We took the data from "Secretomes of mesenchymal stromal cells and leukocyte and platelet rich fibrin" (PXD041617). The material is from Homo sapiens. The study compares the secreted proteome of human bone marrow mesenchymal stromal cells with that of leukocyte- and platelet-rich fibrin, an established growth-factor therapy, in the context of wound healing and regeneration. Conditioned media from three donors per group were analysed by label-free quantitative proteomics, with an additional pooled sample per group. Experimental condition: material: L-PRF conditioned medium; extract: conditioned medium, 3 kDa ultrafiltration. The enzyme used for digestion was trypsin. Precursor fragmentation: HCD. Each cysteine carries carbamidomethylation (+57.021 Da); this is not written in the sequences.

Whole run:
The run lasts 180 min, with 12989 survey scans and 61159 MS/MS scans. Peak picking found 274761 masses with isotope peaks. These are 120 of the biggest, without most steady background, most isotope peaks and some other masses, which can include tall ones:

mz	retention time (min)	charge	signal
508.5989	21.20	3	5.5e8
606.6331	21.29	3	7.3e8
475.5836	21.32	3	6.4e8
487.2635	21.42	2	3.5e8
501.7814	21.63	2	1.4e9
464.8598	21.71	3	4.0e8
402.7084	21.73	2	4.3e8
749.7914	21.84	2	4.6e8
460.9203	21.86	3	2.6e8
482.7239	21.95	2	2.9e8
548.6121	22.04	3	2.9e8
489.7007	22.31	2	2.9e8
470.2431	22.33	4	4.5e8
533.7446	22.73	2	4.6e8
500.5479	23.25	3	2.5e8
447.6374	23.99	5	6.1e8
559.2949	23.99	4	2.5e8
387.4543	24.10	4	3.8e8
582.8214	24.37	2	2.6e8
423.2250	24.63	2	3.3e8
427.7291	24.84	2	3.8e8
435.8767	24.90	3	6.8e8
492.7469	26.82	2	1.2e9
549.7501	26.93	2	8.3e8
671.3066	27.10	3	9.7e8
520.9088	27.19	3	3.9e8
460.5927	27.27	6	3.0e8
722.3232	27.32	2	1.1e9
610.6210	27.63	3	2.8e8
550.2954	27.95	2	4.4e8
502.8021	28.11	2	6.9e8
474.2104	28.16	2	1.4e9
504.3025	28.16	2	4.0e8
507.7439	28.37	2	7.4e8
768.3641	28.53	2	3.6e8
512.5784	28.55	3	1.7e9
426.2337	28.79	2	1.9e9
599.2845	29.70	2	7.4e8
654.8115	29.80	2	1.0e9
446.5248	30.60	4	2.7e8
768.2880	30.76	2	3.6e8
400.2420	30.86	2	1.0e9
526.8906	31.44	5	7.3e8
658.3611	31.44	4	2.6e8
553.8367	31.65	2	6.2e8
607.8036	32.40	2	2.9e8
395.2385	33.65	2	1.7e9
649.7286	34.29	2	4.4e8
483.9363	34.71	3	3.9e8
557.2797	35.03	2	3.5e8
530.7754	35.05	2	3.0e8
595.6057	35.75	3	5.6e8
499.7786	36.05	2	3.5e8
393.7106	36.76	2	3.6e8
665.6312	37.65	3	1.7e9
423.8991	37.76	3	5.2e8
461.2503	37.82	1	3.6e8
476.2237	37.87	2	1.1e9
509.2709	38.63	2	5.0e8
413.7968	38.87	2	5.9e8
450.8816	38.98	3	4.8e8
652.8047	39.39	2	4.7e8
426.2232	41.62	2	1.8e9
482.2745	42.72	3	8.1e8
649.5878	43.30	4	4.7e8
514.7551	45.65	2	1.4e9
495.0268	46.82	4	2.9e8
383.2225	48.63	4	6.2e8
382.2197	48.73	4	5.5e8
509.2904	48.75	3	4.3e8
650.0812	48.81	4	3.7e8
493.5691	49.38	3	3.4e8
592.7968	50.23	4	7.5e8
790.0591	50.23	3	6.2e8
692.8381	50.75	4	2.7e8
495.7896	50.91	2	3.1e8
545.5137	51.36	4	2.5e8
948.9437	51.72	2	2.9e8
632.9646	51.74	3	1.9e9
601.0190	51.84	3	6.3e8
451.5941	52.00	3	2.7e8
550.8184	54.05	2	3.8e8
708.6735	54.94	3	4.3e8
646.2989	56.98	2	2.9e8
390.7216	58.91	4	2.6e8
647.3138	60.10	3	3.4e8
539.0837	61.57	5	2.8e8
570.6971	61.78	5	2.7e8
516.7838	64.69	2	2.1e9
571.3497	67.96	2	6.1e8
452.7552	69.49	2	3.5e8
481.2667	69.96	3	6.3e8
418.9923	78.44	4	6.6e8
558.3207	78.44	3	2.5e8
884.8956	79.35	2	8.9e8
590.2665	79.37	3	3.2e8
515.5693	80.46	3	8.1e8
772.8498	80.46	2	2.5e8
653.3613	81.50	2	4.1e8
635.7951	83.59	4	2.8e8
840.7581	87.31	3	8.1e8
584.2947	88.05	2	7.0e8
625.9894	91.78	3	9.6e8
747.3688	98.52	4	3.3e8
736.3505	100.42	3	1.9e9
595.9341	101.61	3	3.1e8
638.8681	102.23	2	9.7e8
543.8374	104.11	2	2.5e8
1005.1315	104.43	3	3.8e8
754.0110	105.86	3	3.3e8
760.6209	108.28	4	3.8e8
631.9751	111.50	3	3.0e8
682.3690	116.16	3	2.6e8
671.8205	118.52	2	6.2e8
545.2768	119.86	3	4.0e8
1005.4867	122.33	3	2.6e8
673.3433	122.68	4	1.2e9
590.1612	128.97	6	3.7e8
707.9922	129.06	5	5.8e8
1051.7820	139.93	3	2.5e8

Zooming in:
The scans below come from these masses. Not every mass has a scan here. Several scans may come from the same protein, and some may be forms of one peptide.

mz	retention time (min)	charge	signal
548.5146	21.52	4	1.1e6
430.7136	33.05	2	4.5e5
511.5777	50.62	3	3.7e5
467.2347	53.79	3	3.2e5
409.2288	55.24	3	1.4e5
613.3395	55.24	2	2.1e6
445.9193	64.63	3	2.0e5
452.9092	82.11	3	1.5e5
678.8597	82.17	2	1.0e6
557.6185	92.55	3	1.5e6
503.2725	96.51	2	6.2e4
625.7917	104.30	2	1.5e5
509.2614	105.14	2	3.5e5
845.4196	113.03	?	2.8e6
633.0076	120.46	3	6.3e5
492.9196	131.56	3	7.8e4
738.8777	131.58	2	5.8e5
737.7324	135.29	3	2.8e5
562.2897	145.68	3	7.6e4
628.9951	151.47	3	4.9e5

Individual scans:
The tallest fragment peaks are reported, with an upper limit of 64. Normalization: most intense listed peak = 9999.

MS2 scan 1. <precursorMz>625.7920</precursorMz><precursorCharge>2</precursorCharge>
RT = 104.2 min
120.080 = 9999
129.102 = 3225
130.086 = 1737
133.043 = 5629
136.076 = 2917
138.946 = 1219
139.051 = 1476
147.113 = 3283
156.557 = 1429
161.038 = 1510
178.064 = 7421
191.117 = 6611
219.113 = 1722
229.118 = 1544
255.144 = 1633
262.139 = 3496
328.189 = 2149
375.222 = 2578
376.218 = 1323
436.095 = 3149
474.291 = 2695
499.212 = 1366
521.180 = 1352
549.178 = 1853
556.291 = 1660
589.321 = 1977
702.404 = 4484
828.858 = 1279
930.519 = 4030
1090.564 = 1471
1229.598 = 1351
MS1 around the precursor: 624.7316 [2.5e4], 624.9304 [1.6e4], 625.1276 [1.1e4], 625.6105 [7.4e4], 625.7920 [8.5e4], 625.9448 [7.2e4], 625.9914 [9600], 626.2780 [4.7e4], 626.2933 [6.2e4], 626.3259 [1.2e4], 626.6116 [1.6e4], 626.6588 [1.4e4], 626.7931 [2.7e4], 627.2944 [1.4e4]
Putative peptide: CCDILDVLDK (0.99)
Identified fragments: 129.102 = y1-H2O; 130.086 = y1-NH3; 133.043 = a1; 147.113 = y1; 229.118 = int DI; 262.139 = y2; 328.189 = int LDV; 375.222 = y3; 436.095 = b3; 474.291 = y4; 549.178 = b4; 589.321 = y5; 702.404 = y6; 930.519 = y8

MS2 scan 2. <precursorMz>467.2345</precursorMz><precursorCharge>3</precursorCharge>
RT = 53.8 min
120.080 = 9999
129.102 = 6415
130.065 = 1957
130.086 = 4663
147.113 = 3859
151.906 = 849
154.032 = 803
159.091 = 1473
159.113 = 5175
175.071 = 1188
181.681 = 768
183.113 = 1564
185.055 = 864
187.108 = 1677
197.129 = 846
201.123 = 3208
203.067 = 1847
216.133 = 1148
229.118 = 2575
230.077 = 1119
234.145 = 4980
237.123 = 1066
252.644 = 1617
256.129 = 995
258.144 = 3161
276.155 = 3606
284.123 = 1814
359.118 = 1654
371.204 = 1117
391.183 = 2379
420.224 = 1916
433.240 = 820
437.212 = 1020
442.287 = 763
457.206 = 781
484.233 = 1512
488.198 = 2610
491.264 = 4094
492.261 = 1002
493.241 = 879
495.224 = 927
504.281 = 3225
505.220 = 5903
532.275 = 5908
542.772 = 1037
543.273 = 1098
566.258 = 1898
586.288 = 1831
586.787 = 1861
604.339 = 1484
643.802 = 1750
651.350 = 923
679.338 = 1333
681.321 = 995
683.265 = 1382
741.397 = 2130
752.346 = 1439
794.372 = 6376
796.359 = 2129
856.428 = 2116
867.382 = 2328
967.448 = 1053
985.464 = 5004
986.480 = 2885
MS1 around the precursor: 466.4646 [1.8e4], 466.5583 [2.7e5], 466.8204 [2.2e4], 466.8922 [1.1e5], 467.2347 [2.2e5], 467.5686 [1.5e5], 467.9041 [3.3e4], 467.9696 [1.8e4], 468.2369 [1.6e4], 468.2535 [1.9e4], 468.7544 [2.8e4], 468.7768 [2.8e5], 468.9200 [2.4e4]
Putative peptide: IDSVEDHLAWSK (0.99)
Identified fragments: 129.102 = y1-H2O; 130.086 = y1-NH3; 147.113 = y1; 159.091 = imm(W); 201.123 = a2; 216.133 = y2-H2O; 229.118 = b2; 234.145 = y2; 371.204 = y6^2; 420.224 = y3; 437.212 = int DHLA; 484.233 = y8-H2O^2; 491.264 = y4; 493.241 = y8^2; 542.772 = y9^2; 543.273 = y9^2+i; 586.288 = y10^2; 586.787 = y10^2+i; 604.339 = y5; 643.802 = y11^2; 741.397 = y6; 796.359 = b7; 856.428 = y7; 967.448 = y8-H2O; 985.464 = y8

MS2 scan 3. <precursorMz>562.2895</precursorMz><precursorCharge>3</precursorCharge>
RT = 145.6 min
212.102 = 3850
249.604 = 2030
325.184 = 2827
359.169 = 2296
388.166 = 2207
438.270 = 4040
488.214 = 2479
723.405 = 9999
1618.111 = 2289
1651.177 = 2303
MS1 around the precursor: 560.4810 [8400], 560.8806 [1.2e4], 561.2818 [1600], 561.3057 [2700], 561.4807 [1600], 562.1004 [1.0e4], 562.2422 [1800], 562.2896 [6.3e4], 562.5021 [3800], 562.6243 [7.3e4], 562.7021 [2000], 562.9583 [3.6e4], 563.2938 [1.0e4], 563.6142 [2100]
Putative peptide: PGGLLLGDVAPNFEANT (0.75)
Identified fragments: 212.102 = b3; 325.184 = b4; 359.169 = int PNF; 438.270 = b5; 488.214 = int PNFE; 723.405 = b8

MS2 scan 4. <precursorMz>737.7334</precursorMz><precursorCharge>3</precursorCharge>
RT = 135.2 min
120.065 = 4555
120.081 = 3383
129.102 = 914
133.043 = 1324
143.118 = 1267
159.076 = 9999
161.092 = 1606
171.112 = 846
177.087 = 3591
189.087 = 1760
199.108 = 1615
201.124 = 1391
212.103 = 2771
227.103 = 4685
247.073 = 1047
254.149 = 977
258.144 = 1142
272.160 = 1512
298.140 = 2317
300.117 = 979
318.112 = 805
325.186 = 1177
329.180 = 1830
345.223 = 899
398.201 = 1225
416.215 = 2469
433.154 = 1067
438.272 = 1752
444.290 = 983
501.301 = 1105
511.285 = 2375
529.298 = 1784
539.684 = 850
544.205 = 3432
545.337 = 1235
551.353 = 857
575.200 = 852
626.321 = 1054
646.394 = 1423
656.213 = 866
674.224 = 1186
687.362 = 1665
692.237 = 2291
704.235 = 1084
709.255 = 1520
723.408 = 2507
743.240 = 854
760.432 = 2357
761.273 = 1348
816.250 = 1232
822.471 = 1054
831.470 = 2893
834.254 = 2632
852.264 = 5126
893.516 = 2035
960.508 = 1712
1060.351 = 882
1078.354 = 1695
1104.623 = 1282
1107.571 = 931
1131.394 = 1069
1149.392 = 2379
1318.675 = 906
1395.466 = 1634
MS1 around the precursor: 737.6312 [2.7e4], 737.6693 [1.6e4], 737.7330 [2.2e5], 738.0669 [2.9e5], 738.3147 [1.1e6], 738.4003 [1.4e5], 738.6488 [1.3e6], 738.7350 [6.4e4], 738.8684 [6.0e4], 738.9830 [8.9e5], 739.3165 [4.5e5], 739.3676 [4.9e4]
Putative peptide: PGGLLLGDVAPNFEANTTVGRI (0.99)
Identified fragments: 120.081 = imm(F); 212.103 = b3; 258.144 = int TVG; 325.186 = b4; 345.223 = y3; 416.215 = int NTTV; 438.272 = b5; 444.290 = y4; 545.337 = y5; 551.353 = b6; 646.394 = y6; 723.408 = b8; 760.432 = y7; 822.471 = b9; 831.470 = y8; 893.516 = b10; 960.508 = y9; 1104.623 = b12; 1107.571 = y10; 1318.675 = y12

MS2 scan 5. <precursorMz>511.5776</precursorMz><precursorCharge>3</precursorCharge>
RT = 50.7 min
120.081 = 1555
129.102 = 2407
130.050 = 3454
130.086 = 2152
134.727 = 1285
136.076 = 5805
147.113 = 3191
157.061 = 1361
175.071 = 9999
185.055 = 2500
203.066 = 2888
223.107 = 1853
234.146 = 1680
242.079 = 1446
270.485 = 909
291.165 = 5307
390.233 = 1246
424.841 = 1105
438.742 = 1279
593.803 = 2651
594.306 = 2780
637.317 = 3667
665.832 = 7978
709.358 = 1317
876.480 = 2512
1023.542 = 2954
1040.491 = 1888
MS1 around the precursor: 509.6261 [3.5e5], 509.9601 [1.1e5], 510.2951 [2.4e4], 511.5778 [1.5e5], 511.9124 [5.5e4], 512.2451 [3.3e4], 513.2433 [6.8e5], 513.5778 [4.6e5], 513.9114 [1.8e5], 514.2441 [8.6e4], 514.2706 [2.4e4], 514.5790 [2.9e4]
Putative peptide: DSGSYFCRGLVGSK (0.99)
Identified fragments: 120.081 = imm(F); 129.102 = y1-H2O; 130.086 = y1-NH3; 136.076 = imm(Y); 147.113 = y1; 175.071 = a2; 185.055 = b2-H2O; 203.066 = b2; 234.146 = y2; 242.079 = b3-H2O; 291.165 = y3; 390.233 = y4; 438.742 = y8^2; 593.803 = y10^2; 594.306 = y10^2+i; 637.317 = y11^2; 665.832 = y12^2; 709.358 = y13^2; 876.480 = y8; 1023.542 = y9

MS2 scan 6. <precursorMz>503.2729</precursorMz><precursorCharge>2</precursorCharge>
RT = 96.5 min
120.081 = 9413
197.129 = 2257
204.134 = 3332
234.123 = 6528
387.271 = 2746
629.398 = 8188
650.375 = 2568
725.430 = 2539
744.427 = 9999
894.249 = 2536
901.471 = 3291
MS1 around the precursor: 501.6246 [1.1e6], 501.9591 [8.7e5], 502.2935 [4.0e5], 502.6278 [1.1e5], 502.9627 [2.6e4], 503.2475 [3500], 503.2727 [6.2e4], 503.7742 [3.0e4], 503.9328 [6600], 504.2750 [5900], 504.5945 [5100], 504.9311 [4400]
Putative peptide: NFDEILRV (0.85)
Identified fragments: 120.081 = imm(F); 234.123 = a2; 387.271 = y3; 629.398 = y5; 744.427 = y6

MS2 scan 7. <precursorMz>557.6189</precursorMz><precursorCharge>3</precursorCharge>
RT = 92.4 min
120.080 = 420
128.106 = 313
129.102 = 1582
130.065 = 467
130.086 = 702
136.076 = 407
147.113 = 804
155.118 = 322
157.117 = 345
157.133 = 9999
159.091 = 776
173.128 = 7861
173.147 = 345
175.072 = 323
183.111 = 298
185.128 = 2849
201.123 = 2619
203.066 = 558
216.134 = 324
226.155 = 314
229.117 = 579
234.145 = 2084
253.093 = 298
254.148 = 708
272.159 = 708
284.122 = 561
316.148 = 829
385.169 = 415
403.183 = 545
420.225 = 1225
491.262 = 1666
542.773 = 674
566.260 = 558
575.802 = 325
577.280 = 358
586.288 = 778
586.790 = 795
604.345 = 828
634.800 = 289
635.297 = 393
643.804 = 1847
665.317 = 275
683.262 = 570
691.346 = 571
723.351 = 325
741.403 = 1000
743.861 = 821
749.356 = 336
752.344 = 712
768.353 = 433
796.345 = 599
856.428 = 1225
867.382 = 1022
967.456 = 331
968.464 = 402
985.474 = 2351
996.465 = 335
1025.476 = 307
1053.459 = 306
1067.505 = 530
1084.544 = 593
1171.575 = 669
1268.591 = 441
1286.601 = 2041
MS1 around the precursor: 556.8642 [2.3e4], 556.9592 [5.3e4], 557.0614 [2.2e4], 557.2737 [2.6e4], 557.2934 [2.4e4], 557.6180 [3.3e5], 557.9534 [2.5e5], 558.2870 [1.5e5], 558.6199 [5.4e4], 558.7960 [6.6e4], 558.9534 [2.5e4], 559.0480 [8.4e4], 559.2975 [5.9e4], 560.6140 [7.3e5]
Compared with scan 2, the neutral mass is about 271.15 Da heavier. The peaks in common include scan 2's y4, y5, y6, y7, y8, y9^2, y10^2 and y11^2. Shifted by that mass: that scan's b7 to 1067.505 (b10 here).
Putative peptide: ALSIDSVEDHLAWSK (0.99)
Identified fragments: 129.102 = y1-H2O; 130.086 = y1-NH3; 147.113 = y1; 157.133 = a2; 159.091 = imm(W); 173.128 = int LS-CO; 175.072 = int DS-CO; 183.111 = int LS-H2O; 185.128 = b2; 201.123 = int LS; 203.066 = int DS; 216.134 = y2-H2O; 229.117 = int ID; 234.145 = y2; 253.093 = int DH; 254.148 = b3-H2O; 272.159 = b3; 316.148 = int SID; 403.183 = int SIDS; 420.225 = y3; 491.262 = y4; 542.773 = y9^2; 577.280 = y10-H2O^2; 586.288 = y10^2; 586.790 = y10^2+i; 604.345 = y5; 634.800 = y11-H2O^2; 635.297 = y11-NH3^2; 643.804 = y11^2; 691.346 = y12-H2O^2; 741.403 = y6; 743.861 = y13^2; 856.428 = y7; 967.456 = y8-H2O; 968.464 = y8-H2O+i; 985.474 = y8; 1067.505 = b10; 1084.544 = y9; 1171.575 = y10; 1268.591 = y11-H2O; 1286.601 = y11

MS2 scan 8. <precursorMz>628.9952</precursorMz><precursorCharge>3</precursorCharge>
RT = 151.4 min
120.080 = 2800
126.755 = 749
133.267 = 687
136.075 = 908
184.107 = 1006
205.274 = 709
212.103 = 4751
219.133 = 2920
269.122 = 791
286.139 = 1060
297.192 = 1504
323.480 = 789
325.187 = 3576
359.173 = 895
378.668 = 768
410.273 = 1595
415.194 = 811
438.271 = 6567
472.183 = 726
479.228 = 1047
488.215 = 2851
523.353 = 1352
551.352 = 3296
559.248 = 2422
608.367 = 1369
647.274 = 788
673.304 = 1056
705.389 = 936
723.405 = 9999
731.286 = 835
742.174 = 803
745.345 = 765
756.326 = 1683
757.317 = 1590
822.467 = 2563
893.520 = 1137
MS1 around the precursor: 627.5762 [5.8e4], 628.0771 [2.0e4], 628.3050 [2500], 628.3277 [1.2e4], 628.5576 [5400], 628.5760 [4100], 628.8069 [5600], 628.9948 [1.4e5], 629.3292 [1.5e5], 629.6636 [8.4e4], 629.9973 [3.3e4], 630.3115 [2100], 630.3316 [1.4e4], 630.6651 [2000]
Against scan 4, the neutral mass is about 326.21 Da lighter. Shared peaks include that scan's b3, b4, b5, b6, b8, b9 and b10.
Putative peptide: PGGLLLGDVAPNFEANTTV (0.99)
Identified fragments: 120.080 = imm(F); 184.107 = a3; 212.103 = b3; 219.133 = y2; 286.139 = int LGD; 297.192 = a4; 325.187 = b4; 359.173 = int PNF; 410.273 = a5; 438.271 = b5; 488.215 = int PNFE; 551.352 = b6; 559.248 = int PNFEA; 608.367 = b7; 705.389 = b8-H2O; 723.405 = b8; 822.467 = b9; 893.520 = b10

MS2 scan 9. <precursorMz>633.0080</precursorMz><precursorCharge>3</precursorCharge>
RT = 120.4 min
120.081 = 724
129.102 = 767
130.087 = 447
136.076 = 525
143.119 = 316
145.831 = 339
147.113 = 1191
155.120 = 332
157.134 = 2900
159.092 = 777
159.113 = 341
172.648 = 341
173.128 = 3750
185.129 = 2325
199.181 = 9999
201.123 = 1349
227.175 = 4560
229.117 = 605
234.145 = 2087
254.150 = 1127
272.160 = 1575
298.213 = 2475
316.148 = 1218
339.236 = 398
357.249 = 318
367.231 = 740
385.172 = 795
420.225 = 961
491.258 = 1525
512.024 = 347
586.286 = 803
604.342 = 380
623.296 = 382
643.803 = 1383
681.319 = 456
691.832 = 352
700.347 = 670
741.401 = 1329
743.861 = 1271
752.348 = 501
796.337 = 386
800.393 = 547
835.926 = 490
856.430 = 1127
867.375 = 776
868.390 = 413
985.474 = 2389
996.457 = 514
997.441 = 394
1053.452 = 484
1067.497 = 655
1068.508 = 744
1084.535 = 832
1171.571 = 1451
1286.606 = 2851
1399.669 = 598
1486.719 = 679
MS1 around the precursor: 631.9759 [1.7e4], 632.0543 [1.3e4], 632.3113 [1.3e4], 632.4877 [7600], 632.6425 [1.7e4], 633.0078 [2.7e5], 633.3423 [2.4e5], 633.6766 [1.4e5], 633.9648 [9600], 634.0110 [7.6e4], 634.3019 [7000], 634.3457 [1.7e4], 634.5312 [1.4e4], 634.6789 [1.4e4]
Relative to scan 7, the neutral mass is about 226.17 Da heavier. The peaks in common include that scan's y7, y8, y9, y10, y10^2, y11, y11^2 and y13^2.
Putative peptide: LIALSIDSVEDHLAWSK (0.99)
Identified fragments: 129.102 = y1-H2O; 130.087 = y1-NH3; 147.113 = y1; 157.134 = int IA-CO; 159.092 = imm(W); 173.128 = int LS-CO; 185.129 = int IA; 199.181 = a2; 201.123 = int LS; 227.175 = b2; 229.117 = int ID; 234.145 = y2; 254.150 = int ALS-H2O; 272.160 = int ALS; 298.213 = b3; 316.148 = int SID; 420.225 = y3; 491.258 = y4; 586.286 = y10^2; 604.342 = y5; 643.803 = y11^2; 691.832 = y12-NH3^2; 700.347 = y12^2; 741.401 = y6; 743.861 = y13^2; 800.393 = y14^2; 835.926 = y15^2; 856.430 = y7; 985.474 = y8; 1067.497 = y9-NH3; 1068.508 = y9-NH3+i; 1084.535 = y9; 1171.571 = y10; 1286.606 = y11; 1399.669 = y12; 1486.719 = y13

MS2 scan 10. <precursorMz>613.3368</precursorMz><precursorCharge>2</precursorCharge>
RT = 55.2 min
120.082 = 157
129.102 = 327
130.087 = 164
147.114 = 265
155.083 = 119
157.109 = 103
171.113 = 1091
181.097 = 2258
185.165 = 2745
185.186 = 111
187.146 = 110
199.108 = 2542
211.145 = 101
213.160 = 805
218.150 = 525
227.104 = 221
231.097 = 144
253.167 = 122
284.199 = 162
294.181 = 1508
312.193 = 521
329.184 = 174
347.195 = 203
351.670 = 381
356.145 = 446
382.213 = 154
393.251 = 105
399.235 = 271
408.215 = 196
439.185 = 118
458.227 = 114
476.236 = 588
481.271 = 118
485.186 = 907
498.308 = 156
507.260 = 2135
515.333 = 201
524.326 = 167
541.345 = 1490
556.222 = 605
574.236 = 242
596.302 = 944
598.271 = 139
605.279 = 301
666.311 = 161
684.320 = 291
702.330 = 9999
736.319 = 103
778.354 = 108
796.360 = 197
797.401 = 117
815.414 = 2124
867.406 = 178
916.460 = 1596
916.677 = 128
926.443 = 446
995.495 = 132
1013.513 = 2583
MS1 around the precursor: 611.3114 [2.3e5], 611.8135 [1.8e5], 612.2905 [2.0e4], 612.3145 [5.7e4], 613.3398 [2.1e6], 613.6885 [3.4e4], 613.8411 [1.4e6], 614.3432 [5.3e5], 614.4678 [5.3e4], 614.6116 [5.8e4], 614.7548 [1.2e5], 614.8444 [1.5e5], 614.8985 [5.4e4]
Putative peptide: VLPTIPEEEAK (0.99)
Identified fragments: 129.102 = y1-H2O; 130.087 = y1-NH3; 147.114 = y1; 171.113 = int PT-CO; 181.097 = int PT-H2O; 185.165 = a2; 199.108 = int PT; 211.145 = int LP; 213.160 = b2; 218.150 = y2; 227.104 = int PE; 294.181 = int LPT-H2O; 312.193 = int LPT; 329.184 = y3-H2O; 347.195 = y3; 351.670 = y6^2; 356.145 = int PEE; 393.251 = b4-H2O; 408.215 = y7^2; 458.227 = y4-H2O; 476.236 = y4; 485.186 = int PEEE; 507.260 = y9^2; 556.222 = int PEEEA; 605.279 = y5; 684.320 = y6-H2O; 702.330 = y6; 797.401 = y7-H2O; 815.414 = y7; 916.460 = y8; 995.495 = y9-H2O; 1013.513 = y9

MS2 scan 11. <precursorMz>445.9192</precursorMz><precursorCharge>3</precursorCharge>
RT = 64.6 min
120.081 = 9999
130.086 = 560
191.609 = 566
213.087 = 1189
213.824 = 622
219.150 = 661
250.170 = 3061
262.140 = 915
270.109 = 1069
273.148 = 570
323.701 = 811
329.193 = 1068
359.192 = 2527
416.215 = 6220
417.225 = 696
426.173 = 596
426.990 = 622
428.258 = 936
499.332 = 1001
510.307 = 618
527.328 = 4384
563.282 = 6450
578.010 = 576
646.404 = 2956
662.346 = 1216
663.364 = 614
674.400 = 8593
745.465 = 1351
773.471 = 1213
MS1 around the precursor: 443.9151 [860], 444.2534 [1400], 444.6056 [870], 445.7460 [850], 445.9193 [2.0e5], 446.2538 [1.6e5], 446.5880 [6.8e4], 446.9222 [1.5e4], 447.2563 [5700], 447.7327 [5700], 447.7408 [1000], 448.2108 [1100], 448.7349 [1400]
Putative peptide: TARVVFVFGPDK (0.99)
Identified fragments: 120.081 = imm(F); 130.086 = y1-NH3; 213.087 = int PD; 262.140 = y2; 270.109 = int GPD; 329.193 = b3; 359.192 = y3; 416.215 = y4; 428.258 = b4; 499.332 = a5; 510.307 = b5-NH3; 527.328 = b5; 563.282 = y5; 646.404 = a6; 662.346 = y6; 674.400 = b6; 773.471 = b7

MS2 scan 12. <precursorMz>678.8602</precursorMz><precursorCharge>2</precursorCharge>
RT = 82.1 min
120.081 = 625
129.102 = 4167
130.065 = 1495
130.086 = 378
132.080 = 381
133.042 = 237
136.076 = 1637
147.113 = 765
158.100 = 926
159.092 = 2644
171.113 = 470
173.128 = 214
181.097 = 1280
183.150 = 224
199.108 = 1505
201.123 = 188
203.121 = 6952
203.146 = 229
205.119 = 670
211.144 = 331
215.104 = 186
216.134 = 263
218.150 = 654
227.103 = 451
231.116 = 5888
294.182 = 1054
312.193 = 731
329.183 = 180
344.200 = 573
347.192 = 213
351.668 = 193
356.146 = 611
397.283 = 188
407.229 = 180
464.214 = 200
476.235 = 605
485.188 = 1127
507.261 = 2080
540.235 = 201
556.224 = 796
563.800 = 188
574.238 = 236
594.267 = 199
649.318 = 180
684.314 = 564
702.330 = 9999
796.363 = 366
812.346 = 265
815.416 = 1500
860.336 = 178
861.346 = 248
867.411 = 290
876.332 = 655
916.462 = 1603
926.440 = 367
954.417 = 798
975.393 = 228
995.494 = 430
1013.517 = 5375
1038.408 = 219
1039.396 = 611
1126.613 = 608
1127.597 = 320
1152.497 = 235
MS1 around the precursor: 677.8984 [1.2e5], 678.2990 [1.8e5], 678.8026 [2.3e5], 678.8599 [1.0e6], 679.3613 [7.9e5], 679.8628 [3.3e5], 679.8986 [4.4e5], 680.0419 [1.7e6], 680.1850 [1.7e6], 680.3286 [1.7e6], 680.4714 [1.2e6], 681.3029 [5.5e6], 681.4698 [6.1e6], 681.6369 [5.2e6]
Against scan 10, this peptide measures about 131.05 Da heavier. Recurring here: scan 10's y3, y4, y6, y6^2, y7, y8, y9 and y9^2. Shifted by that mass: that scan's b2 to 344.200 (b3 here).
Putative peptide: MVLPTIPEEEAK (0.99)
Identified fragments: 129.102 = y1-H2O; 130.086 = y1-NH3; 147.113 = y1; 171.113 = int PT-CO; 181.097 = int PT-H2O; 183.150 = int LP-CO; 199.108 = int PT; 201.123 = y2-NH3; 203.121 = a2; 211.144 = int LP; 218.150 = y2; 227.103 = int PE; 231.116 = b2; 294.182 = int LPT-H2O; 312.193 = int LPT; 329.183 = y3-H2O; 344.200 = b3; 347.192 = y3; 351.668 = y6^2; 356.146 = int PEE; 476.235 = y4; 485.188 = int PEEE; 507.261 = y9^2; 556.224 = int PEEEA; 563.800 = y10^2; 684.314 = y6-H2O; 702.330 = y6; 815.416 = y7; 916.462 = y8; 1013.517 = y9

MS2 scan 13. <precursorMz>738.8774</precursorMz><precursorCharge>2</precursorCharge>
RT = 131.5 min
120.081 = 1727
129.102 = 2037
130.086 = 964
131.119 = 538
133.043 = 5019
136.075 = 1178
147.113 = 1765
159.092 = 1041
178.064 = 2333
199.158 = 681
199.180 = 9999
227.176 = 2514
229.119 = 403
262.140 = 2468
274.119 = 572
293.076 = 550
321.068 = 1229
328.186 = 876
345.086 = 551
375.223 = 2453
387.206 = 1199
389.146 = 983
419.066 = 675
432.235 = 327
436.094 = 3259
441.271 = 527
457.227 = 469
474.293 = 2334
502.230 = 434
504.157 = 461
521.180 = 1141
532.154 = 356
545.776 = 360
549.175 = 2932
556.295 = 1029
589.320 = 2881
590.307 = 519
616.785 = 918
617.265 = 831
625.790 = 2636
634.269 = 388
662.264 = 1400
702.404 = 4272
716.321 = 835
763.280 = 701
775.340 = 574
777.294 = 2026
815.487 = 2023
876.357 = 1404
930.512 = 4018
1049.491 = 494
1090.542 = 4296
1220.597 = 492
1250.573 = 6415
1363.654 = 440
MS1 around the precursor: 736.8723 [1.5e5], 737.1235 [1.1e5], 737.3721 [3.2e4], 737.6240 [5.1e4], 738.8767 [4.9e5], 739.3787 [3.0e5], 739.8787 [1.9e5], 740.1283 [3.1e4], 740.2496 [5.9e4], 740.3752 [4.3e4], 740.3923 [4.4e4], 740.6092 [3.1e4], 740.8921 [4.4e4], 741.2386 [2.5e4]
Against scan 1, this peptide measures about 226.17 Da heavier. Shared peaks include scan 1's y1, y2, y3, y4, y5, y6 and y8. Moved by the same mass: that scan's b3 to 662.264 (b5 here), b4 to 775.340 (b6 here).
Putative peptide: LICCDILDVLDK (0.99)
Identified fragments: 129.102 = y1-H2O; 130.086 = y1-NH3; 133.043 = imm(C(cam)); 147.113 = y1; 199.180 = a2; 227.176 = b2; 229.119 = int DI; 262.140 = y2; 293.076 = int CC-CO; 321.068 = int CC; 328.186 = int LDV; 375.223 = y3; 387.206 = b3; 389.146 = int CDI; 436.094 = int CCD; 441.271 = int ILDV; 457.227 = int DILD; 474.293 = y4; 502.230 = int CDIL; 545.776 = y9^2; 549.175 = int ICCD; 589.320 = y5; 616.785 = y10-H2O^2; 625.790 = y10^2; 634.269 = a5; 662.264 = b5; 702.404 = y6; 775.340 = b6; 815.487 = y7; 930.512 = y8; 1090.542 = y9; 1250.573 = y10; 1363.654 = y11

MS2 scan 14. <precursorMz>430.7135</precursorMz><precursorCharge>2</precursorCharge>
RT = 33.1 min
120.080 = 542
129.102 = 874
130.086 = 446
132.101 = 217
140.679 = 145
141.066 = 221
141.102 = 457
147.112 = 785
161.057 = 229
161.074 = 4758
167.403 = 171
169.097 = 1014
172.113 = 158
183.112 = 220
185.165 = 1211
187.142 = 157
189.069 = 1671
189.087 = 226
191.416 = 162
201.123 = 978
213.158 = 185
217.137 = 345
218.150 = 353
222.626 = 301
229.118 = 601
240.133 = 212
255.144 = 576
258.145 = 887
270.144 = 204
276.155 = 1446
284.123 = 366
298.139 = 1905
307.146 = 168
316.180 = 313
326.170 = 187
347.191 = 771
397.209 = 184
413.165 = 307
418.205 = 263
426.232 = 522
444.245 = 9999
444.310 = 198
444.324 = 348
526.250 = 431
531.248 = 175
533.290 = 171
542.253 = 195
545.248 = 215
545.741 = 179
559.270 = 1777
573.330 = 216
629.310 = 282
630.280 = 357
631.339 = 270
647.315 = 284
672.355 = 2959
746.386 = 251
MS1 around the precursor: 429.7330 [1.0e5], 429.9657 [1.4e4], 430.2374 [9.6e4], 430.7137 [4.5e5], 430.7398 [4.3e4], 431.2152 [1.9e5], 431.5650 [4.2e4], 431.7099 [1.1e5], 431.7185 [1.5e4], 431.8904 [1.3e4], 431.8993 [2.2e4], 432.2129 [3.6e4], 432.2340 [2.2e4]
Putative peptide: GMLDPAEK (0.99)
Identified fragments: 129.102 = y1-H2O; 130.086 = y1-NH3; 141.102 = int PA-CO; 147.112 = y1; 161.074 = a2; 169.097 = int PA; 189.069 = b2; 201.123 = int LD-CO; 222.626 = y4^2; 229.118 = int LD; 258.145 = y2-H2O; 276.155 = y2; 284.123 = int DPA; 298.139 = int PAE; 326.170 = int LDP; 347.191 = y3; 397.209 = int LDPA; 413.165 = int DPAE; 426.232 = y4-H2O; 444.245 = y4; 559.270 = y5; 672.355 = y6

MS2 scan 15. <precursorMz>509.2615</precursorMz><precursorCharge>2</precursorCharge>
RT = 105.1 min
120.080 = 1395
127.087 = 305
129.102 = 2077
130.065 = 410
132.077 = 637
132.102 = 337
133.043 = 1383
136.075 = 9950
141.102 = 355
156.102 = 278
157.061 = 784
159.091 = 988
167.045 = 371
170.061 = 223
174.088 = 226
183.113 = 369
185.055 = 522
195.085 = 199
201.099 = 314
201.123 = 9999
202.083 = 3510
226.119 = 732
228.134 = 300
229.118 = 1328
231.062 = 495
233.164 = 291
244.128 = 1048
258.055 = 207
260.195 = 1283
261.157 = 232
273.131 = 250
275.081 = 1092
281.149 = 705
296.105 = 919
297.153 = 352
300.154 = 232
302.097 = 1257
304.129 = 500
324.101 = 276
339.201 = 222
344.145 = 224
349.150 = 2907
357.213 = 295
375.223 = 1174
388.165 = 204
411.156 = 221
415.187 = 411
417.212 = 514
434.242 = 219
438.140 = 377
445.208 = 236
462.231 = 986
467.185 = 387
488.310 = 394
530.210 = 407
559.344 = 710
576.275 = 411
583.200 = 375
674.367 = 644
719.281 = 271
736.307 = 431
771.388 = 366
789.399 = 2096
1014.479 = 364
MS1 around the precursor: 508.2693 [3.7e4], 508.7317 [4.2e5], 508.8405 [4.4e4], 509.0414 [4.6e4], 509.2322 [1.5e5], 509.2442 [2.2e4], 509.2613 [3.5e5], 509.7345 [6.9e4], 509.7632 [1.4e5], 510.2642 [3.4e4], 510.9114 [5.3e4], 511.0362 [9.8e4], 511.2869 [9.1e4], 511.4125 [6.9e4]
Putative peptide: DLDDALDKL (0.99)
Identified fragments: 132.102 = y1; 201.123 = a2; 229.118 = b2; 260.195 = y2; 300.154 = int DAL; 302.097 = int DDA; 344.145 = b3; 357.213 = y3-H2O; 375.223 = y3; 488.310 = y4; 530.210 = b5; 559.344 = y5; 674.367 = y6; 771.388 = y7-H2O; 789.399 = y7

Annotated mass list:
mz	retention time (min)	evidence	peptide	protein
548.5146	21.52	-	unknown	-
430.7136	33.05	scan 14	GMLDPAEK	PRDX6
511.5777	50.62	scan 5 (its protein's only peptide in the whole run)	DSGSYFCRGLVGSK	FCGR3B (rests on one peptide)
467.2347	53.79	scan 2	IDSVEDHLAWSK	PRDX6
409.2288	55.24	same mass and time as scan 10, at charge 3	VLPTIPEEEAK	PRDX6
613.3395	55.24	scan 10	VLPTIPEEEAK	PRDX6
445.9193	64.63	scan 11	TARVVFVFGPDK	PRDX6
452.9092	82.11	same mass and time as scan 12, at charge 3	MVLPTIPEEEAK	PRDX6
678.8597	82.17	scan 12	MVLPTIPEEEAK	PRDX6
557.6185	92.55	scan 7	ALSIDSVEDHLAWSK	PRDX6
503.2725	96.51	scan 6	NFDEILRV	PRDX6
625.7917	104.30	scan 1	CCDILDVLDK	YWHAE
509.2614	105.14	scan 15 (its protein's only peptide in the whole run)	DLDDALDKL	CAST (rests on one peptide)
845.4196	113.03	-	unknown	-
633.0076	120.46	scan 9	LIALSIDSVEDHLAWSK	PRDX6
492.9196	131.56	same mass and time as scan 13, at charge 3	LICCDILDVLDK	YWHAE
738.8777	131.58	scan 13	LICCDILDVLDK	YWHAE
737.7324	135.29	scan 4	PGGLLLGDVAPNFEANTTVGRI	PRDX6
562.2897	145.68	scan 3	PGGLLLGDVAPNFEANT (uncertain)	PRDX6, if the peptide is right
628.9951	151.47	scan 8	PGGLLLGDVAPNFEANTTV	PRDX6

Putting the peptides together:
- Scans 1 and 13: 2 peptides of 14-3-3 protein epsilon (YWHAE, P62258). These scans cover residues 95-106 of its 255 residues.
- Scans 2, 4, 6, 7, 8, 9, 10, 11, 12 and 14: 10 peptides of Peroxiredoxin-6 (PRDX6, P30041). These scans cover residues 2-23, 68-84, 115-122, 130-141, 156-163 and 188-199 of its 224 residues. Scan 3 may belong here too.